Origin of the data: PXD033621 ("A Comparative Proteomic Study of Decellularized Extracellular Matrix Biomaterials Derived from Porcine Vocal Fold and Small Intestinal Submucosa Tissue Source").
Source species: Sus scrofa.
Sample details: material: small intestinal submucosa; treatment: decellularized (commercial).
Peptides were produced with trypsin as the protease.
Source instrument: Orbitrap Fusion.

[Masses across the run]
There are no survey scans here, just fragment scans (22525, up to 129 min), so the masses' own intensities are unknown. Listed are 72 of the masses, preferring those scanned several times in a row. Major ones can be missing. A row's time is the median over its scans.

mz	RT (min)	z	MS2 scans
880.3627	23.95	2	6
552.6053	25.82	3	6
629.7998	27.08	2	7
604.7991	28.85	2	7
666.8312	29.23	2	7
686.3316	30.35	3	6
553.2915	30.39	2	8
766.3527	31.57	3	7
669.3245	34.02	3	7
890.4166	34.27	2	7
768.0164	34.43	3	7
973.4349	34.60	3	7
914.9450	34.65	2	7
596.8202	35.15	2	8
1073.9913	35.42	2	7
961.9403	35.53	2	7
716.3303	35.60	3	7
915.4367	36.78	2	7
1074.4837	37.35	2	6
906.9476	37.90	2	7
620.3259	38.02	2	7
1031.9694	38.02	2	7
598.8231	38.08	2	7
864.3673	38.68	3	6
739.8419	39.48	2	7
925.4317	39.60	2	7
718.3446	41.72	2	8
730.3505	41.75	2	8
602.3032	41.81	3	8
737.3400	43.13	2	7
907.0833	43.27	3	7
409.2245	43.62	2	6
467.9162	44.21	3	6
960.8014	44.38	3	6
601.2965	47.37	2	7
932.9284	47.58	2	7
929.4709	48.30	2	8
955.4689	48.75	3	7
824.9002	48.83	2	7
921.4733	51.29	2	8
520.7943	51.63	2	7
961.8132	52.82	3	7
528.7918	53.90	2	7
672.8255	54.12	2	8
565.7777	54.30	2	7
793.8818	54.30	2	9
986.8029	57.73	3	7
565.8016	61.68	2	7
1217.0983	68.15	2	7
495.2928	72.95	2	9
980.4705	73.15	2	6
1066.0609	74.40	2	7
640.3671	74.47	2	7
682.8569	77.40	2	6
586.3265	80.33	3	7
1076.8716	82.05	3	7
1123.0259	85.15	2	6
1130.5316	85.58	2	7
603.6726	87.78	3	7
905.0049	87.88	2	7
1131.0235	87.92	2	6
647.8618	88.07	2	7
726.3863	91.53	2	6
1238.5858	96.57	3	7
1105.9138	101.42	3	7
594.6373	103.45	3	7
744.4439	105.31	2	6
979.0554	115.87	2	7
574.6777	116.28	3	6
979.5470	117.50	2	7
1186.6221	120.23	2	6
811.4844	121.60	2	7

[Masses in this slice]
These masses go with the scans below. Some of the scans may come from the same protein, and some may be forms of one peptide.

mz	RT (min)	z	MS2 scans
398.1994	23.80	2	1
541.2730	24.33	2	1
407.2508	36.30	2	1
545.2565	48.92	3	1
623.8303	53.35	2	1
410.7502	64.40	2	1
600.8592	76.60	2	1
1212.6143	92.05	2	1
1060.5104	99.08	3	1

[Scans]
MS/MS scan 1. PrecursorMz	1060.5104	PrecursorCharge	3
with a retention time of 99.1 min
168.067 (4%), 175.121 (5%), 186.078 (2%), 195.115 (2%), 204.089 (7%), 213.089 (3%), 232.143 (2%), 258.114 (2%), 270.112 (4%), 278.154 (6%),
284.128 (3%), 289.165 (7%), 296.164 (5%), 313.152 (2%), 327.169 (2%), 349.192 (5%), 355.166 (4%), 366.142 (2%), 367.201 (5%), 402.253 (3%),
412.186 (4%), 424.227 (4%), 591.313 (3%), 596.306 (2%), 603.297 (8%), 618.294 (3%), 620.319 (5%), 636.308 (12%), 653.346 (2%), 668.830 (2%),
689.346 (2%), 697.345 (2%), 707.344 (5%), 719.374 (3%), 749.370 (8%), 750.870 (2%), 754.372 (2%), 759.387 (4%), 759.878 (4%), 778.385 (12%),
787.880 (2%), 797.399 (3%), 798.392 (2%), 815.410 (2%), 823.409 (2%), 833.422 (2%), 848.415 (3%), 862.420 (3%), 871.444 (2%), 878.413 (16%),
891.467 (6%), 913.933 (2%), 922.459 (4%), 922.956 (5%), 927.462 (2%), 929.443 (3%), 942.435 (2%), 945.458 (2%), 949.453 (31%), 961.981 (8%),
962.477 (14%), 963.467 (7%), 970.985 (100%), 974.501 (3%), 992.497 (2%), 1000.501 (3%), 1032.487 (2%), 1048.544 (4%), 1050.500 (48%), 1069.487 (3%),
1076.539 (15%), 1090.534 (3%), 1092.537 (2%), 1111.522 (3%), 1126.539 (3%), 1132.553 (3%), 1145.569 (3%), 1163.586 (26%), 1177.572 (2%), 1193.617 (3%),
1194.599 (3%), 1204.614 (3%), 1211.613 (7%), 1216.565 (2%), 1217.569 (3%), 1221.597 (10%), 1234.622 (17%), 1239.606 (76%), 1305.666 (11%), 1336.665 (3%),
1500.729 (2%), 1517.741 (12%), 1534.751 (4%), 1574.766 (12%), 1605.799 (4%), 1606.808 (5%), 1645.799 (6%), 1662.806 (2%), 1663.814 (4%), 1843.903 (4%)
Fragment ions: 175.121 y1, 232.143 y2, 289.165 y3, 402.253 y4, 620.319 y5, 749.370 y6, 878.413 y7, 949.453 y8, 1050.500 y9, 1163.586 y10, 1234.622 y11, 1305.666 y12, 1517.741 y14, 759.387 y14^2, 1574.766 y15, 787.880 y15^2, 1645.799 y16, 823.409 y16^2, 1843.903 y18, 922.459 y18^2, 970.985 y19^2, 591.313 b5, 296.164 b5^2, 719.374 b6, 848.415 b7, 963.467 b8, 1076.539 b9, 1239.606 b10, 1336.665 b11, 668.830 b11^2, 1534.751 b13, 1605.799 b14, 1662.806 b15, 603.297 y5-NH3, 1032.487 y9-H2O, 1145.569 y10-H2O, 1500.729 y14-NH3, 750.870 y14-NH3^2, 913.933 y18-NH3^2, 961.981 y19-H2O^2, 962.477 y19-NH3^2, 313.152 b3-H2O, 945.458 b8-H2O, 1221.597 b10-H2O, 871.444 b16-H2O^2, 929.443 b17-NH3^2, 1048.544 a9, 1211.613 a10, 195.115 int. PP, 213.089 int. PD, 270.112 int. GPD, 284.128 int. PDA, 327.169 int. PTAG, 355.166 int. PDAA, 367.201 int. PPTA, 424.227 int. PPTAG, 922.956 y18^2 isotope, 1606.808 b14 isotope, 1663.814 b15 isotope
Proposed peptide: KSDLFQEDLYPPTAGPDAALTAEEW[Dioxidation]LGGR (prob. 0.90)
Protein: Coronin (A0A8D1TNK4)

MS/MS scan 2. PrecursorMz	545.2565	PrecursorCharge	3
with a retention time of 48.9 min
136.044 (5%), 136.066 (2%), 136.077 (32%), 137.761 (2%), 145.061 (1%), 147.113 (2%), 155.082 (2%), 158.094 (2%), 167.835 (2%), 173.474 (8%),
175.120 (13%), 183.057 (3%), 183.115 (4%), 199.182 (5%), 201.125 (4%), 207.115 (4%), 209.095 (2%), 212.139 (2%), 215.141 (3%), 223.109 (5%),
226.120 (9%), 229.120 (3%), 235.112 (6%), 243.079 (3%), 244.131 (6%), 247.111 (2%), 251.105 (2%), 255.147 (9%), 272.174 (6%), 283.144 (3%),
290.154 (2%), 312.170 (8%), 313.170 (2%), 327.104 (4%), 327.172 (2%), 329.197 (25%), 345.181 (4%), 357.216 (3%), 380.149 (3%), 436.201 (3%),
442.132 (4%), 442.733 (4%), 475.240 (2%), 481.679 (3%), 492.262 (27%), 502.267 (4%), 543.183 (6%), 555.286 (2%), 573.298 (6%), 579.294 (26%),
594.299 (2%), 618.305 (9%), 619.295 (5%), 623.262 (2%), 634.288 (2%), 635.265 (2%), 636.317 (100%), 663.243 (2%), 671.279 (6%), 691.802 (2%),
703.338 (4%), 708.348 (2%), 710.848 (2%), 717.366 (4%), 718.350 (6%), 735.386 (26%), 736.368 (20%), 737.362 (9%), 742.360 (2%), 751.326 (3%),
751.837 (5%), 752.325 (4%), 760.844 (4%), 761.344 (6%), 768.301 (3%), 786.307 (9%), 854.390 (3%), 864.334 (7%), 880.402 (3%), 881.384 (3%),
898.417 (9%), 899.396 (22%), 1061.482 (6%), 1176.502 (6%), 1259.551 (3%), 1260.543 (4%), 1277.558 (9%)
Fragment ions: 175.120 y1, 272.174 y2, 329.197 y3, 492.262 y4, 579.294 y5, 290.154 y5^2, 636.317 y6, 735.386 y7, 898.417 y8, 1061.482 y9, 1176.502 y10, 1277.558 y11, 703.338 y12^2, 760.844 y13^2, 229.120 b2, 357.216 b3, 573.298 b5, 899.396 b7, 158.094 y1-NH3, 255.147 y2-NH3, 312.170 y3-NH3, 618.305 y6-H2O, 619.295 y6-NH3, 880.402 y8-H2O, 1259.551 y11-H2O, 1260.543 y11-NH3, 751.837 y13-H2O^2, 752.325 y13-NH3^2, 555.286 b5-H2O, 718.350 b6-H2O, 881.384 b7-H2O, 201.125 a2, 145.061 int. GS, 155.082 int. GP, 223.109 int. SY-CO, 244.131 int. DK, 251.105 int. SY, 327.104 int. YM[Dioxidation], 327.172 int. DKT-H2O, 345.181 int. DKT, 380.149 int. TDY, 442.132 int. DYM[Dioxidation], 543.183 int. TDYM[Dioxidation], 136.077 Y immonium, 761.344 y13^2 isotope
Proposed peptide: IDKTDYM[Dioxidation]VGSYGPR (prob. 0.90)
Protein: Rho GDP-dissociation inhibitor 1 (ARHGDIA, A0A8D1SFL6)

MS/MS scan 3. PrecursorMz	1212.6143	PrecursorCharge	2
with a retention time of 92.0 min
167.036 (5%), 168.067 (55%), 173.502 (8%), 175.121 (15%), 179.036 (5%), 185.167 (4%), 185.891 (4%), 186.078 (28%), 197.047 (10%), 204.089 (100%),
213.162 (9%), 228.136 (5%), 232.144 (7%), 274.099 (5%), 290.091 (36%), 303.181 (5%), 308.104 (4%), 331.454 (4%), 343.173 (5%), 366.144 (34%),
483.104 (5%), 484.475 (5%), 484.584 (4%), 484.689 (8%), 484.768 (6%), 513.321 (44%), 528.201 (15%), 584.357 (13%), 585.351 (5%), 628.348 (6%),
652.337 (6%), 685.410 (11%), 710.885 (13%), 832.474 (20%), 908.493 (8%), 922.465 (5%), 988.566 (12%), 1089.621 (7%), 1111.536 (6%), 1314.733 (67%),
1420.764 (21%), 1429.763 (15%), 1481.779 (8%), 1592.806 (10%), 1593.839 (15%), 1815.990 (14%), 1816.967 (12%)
Fragment ions: 175.121 y1, 232.144 y2, 303.181 y3, 513.321 y5, 584.357 y6, 685.410 y7, 832.474 y8, 988.566 y10, 1089.621 y11, 1314.733 y13, 1429.763 y14, 1592.806 y15, 213.162 b2, 652.337 b7-NH3, 185.167 a2
Proposed peptide: VLLNDGGYYDPQTGVFTAPLAGR (prob. 0.99)
Protein: a variant or close relative of EMILIN-1 (EMILIN1, A0A8D1G4D5)

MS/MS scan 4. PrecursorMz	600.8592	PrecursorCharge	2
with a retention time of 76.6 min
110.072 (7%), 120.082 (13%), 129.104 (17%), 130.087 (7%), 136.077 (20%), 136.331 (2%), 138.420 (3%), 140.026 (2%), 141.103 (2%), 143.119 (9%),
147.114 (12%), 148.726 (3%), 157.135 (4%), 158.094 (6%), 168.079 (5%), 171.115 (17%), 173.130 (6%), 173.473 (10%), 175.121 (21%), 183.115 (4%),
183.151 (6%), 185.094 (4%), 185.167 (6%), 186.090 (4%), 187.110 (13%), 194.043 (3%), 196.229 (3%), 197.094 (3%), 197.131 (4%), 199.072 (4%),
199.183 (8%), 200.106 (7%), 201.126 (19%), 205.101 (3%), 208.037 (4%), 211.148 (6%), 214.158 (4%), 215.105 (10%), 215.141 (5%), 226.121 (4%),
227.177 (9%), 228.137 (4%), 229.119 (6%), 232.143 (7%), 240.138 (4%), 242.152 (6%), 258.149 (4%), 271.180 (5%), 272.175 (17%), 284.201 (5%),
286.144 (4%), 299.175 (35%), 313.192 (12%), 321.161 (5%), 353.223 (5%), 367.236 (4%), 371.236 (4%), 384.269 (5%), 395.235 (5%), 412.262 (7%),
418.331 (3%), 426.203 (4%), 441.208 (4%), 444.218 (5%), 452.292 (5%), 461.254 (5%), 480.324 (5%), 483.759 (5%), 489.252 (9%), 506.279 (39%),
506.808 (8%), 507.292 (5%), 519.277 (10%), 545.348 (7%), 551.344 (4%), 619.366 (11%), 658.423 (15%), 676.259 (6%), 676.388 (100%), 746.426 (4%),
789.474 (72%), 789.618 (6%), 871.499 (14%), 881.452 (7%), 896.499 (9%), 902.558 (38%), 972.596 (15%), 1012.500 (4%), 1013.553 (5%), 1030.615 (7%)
Fragment ions: 175.121 y1, 506.279 y4, 619.366 y5, 676.388 y6, 789.474 y7, 395.235 y7^2, 902.558 y8, 1030.615 y9, 171.115 b2, 299.175 b3, 412.262 b4, 158.094 y1-NH3, 321.161 y2-NH3, 489.252 y4-NH3, 143.119 a2, 271.180 a3, 183.151 int. LP-CO, 199.183 int. LL-CO, 200.106 int. AQ, 211.148 int. LP, 214.158 int. QL-CO, 227.177 int. LL, 242.152 int. QL, 284.201 int. LLG, 313.192 int. AQL, 136.077 Y immonium
Proposed peptide: VAQLLGLPAYR (prob. 0.99)
Protein: Tubulin-specific chaperone D (A0A481B9W3)

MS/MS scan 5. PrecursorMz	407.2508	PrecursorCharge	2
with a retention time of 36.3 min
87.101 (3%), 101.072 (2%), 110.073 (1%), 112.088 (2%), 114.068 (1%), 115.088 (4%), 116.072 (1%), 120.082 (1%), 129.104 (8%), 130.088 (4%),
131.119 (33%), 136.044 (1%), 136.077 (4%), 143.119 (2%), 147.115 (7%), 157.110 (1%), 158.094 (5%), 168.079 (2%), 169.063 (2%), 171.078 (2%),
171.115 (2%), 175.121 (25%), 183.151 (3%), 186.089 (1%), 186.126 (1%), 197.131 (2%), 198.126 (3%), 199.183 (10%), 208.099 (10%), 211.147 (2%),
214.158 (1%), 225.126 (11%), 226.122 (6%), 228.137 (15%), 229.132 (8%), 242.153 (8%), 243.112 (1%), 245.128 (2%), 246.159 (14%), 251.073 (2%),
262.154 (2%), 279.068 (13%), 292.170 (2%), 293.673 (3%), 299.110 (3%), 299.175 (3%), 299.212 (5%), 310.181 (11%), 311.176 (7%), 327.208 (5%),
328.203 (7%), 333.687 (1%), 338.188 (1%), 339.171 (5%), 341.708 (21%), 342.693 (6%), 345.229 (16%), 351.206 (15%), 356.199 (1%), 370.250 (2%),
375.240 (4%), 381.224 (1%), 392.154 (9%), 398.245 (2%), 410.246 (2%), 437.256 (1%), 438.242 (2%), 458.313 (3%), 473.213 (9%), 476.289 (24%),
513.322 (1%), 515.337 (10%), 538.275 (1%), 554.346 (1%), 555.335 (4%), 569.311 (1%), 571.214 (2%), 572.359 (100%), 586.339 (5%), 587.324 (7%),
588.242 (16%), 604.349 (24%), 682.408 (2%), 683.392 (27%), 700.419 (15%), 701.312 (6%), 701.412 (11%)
Fragment ions: 175.121 y1, 246.159 y2, 345.229 y3, 458.313 y4, 515.337 y5, 572.359 y6, 700.419 y7, 242.153 b2, 299.175 b3, 356.199 b4, 157.110 y1-H2O, 158.094 y1-NH3, 229.132 y2-NH3, 328.203 y3-NH3, 555.335 y6-NH3, 683.392 y7-NH3, 225.126 b2-NH3, 338.188 b4-H2O, 339.171 b4-NH3, 214.158 a2, 143.119 int. GL-CO, 171.115 int. GL, 186.089 int. QG, 228.137 int. GGL, 243.112 int. QGG, 327.208 int. GGLV, 101.072 Q immonium, 112.088 R-NH3 immonium
Proposed peptide: LQGGLVAR (prob. 0.99)
Protein: Galectin-4 (LGALS4, Q29058)

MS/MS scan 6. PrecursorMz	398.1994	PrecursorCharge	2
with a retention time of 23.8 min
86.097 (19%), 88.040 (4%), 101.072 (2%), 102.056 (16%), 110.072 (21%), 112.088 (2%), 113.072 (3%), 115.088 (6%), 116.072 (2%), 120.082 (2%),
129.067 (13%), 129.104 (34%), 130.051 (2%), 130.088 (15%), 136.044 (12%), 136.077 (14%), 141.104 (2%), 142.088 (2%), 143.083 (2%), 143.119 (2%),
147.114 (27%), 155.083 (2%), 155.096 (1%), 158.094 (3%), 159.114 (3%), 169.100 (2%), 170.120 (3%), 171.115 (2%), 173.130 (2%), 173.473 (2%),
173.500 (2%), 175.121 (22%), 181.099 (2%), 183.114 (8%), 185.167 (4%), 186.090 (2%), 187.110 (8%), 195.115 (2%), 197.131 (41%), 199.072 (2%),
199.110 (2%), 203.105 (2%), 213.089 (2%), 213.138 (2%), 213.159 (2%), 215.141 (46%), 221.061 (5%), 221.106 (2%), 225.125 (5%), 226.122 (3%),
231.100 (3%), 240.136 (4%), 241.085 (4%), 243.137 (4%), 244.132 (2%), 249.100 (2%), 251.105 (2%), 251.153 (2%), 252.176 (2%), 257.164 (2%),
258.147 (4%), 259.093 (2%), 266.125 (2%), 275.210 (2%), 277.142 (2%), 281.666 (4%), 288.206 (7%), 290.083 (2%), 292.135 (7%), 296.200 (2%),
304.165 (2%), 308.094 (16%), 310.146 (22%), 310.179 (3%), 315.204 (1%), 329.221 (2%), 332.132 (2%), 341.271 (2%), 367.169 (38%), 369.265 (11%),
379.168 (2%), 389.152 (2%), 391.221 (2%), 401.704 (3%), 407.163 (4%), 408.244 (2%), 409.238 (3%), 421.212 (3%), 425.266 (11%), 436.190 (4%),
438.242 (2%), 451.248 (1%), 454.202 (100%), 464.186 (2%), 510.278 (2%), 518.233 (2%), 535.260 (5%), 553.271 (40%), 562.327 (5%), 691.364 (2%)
Fragment ions: 147.114 y1, 310.146 y2, 367.169 y3, 454.202 y4, 553.271 y5, 277.142 y5^2, 243.137 b2, 129.104 y1-H2O, 130.088 y1-NH3, 292.135 y2-H2O, 436.190 y4-H2O, 535.260 y5-H2O, 225.125 b2-H2O, 102.056 a1, 215.141 a2, 159.114 int. VS-CO, 169.100 int. VS-H2O, 187.110 int. VS, 221.061 int. GM[Dioxidation], 226.122 int. VSG-H2O, 244.132 int. VSG, 290.083 int. SGM[Dioxidation]-H2O, 308.094 int. SGM[Dioxidation], 407.163 int. VSGM[Dioxidation], 86.097 L/I immonium
Proposed peptide: EIVSGM[Dioxidation]K (prob. 0.90)
Protein: Rho GDP-dissociation inhibitor 1 (ARHGDIA, A0A8D1SFL6)

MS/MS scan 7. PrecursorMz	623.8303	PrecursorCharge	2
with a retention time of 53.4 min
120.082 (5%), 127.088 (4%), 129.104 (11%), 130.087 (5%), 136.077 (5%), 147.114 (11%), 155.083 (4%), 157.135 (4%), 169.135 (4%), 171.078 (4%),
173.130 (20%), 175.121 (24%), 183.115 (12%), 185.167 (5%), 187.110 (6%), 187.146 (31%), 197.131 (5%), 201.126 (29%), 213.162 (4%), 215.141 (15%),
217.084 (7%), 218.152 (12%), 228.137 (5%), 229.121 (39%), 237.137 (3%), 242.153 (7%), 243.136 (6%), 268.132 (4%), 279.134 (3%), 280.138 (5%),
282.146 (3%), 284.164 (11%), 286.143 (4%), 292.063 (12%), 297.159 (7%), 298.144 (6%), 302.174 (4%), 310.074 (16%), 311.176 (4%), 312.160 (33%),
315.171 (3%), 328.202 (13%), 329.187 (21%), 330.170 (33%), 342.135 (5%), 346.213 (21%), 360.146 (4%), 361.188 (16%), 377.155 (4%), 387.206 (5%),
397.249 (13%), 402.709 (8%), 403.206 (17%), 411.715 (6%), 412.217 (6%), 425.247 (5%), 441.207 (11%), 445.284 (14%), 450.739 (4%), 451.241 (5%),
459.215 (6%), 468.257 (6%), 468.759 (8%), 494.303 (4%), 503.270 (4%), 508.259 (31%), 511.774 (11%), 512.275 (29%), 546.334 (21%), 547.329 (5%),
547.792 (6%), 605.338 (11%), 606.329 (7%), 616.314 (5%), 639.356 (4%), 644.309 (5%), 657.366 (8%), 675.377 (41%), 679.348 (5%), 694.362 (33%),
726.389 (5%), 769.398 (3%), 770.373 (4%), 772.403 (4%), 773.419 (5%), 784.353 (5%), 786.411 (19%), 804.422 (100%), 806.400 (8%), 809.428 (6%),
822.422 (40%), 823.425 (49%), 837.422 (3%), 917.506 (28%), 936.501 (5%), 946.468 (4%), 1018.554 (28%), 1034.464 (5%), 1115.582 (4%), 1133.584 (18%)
Fragment ions: 147.114 y1, 218.152 y2, 346.213 y3, 445.284 y4, 546.334 y5, 675.377 y6, 804.422 y7, 402.709 y7^2, 917.506 y8, 1018.554 y9, 1133.584 y10, 229.121 b2, 330.170 b3, 129.104 y1-H2O, 130.087 y1-NH3, 328.202 y3-H2O, 329.187 y3-NH3, 657.366 y6-H2O, 786.411 y7-H2O, 450.739 y8-NH3^2, 1115.582 y10-H2O, 312.160 b3-H2O, 425.247 b4-H2O, 201.126 a2, 302.174 a3, 187.146 int. TL-CO, 197.131 int. TL-H2O, 215.141 int. TL, 217.084 int. DT, 228.137 int. VQ, 243.136 int. LE, 342.135 int. EET-H2O, 360.146 int. EET, 459.215 int. DTLE
Proposed peptide: LDTLEETVQAK (prob. 0.99)
Protein: Coronin (A0A8D1TNK4)

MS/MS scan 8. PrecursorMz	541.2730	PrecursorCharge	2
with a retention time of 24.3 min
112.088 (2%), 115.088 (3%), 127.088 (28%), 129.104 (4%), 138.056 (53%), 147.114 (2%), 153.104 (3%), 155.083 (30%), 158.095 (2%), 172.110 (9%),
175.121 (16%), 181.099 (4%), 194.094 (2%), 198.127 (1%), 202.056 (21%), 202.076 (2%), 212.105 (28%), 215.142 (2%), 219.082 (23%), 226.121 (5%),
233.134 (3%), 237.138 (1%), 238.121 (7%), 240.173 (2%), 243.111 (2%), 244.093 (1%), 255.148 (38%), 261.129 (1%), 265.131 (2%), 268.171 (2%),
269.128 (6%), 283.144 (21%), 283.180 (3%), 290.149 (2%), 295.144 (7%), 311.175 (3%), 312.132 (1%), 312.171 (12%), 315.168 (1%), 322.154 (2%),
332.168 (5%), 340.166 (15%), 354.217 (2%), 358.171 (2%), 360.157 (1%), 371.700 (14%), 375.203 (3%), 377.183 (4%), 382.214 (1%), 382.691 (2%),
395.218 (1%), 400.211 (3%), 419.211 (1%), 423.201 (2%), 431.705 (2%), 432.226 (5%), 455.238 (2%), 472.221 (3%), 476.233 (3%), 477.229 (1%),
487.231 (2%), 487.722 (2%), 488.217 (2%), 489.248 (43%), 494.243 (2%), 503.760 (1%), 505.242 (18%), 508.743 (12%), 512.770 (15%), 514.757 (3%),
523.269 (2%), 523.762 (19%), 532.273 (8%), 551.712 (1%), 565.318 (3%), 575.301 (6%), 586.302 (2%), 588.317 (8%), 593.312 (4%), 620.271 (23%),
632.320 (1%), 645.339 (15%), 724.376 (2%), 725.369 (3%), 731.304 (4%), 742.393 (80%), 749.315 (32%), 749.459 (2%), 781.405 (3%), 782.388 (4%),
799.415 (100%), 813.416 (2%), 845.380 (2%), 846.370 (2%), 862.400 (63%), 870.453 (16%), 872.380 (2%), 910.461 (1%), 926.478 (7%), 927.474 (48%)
Fragment ions: 175.121 y1, 375.203 y3, 432.226 y4, 489.248 y5, 588.317 y6, 645.339 y7, 742.393 y8, 371.700 y8^2, 799.415 y9, 400.211 y9^2, 870.453 y10, 927.474 y11, 512.770 y12^2, 155.083 b2, 212.105 b3, 283.144 b4, 340.166 b5, 494.243 b7, 593.312 b8, 158.095 y1-NH3, 472.221 y5-NH3, 724.376 y8-H2O, 725.369 y8-NH3, 781.405 y9-H2O, 782.388 y9-NH3, 455.238 y11-H2O^2, 503.760 y12-H2O^2, 194.094 b3-H2O, 265.131 b4-H2O, 322.154 b5-H2O, 419.211 b6-H2O, 476.233 b7-H2O, 575.301 b8-H2O, 632.320 b9-H2O, 127.088 a2, 255.148 a4, 312.171 a5, 565.318 a8, 532.273 precursor-H2O^2, 226.121 int. PGA, 311.175 int. GPGV, 112.088 R-NH3 immonium
Proposed peptide: GPGAGPGVGGP[Oxidation]SR (prob. 0.75); other (prob. 0.25)
Protein: EMILIN-1 (EMILIN1, A0A8D1G4D5), if the peptide is right

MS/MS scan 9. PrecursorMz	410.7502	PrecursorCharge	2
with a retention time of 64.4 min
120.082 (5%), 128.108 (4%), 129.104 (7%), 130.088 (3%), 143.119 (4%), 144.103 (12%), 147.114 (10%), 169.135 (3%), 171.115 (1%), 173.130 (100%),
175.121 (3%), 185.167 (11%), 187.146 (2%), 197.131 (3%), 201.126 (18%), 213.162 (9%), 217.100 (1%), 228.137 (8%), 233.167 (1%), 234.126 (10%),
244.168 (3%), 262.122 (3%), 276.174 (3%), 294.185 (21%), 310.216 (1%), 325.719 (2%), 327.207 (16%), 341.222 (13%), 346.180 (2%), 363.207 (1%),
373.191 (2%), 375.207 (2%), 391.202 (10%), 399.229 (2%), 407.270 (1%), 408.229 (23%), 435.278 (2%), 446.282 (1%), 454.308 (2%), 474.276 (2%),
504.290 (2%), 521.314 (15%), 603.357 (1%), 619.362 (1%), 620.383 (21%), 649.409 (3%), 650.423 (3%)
Fragment ions: 147.114 y1, 294.185 y2, 408.229 y3, 521.314 y4, 620.383 y5, 201.126 b2, 129.104 y1-H2O, 130.088 y1-NH3, 276.174 y2-H2O, 391.202 y3-NH3, 504.290 y4-NH3, 603.357 y5-NH3, 173.130 a2, 185.167 int. LV-CO, 213.162 int. LV, 228.137 int. IN, 234.126 int. NF-CO, 262.122 int. NF, 327.207 int. VIN, 375.207 int. INF, 474.276 int. VINF, 120.082 F immonium
Proposed peptide: SLVINFK (prob. 0.99)
Protein: Galectin-4 (LGALS4, Q29058)

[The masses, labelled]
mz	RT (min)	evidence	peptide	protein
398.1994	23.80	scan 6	EIVSGM[Dioxidation]K	ARHGDIA
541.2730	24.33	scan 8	GPGAGPGVGGP[Oxidation]SR (uncertain)	EMILIN1, if the peptide is right
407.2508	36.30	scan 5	LQGGLVAR	LGALS4
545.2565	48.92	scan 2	IDKTDYM[Dioxidation]VGSYGPR	ARHGDIA
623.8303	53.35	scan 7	LDTLEETVQAK	Coronin (A0A8D1TNK4)
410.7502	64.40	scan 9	SLVINFK	LGALS4
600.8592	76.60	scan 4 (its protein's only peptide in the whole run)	VAQLLGLPAYR	Tubulin-specific chaperone D (A0A481B9W3) (rests on one peptide)
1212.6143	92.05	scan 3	VLLNDGGYYDPQTGVFTAPLAGR	a variant or close relative of EMILIN1
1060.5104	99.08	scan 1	KSDLFQEDLYPPTAGPDAALTAEEW[Dioxidation]LGGR	Coronin (A0A8D1TNK4)

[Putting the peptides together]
- Scans 1 and 7: 2 peptides of Coronin (A0A8D1TNK4). These scans cover residues 388-416 and 484-494 of its 494 residues.
- Scans 2 and 6: 2 peptides of Rho GDP-dissociation inhibitor 1 (ARHGDIA, A0A8D1SFL6). These scans cover residues 121-127 and 139-152 of its 299 residues.
- Scans 5 and 9: 2 peptides of Galectin-4 (LGALS4, Q29058). These scans cover residues 198-205 and 220-226 of its 323 residues.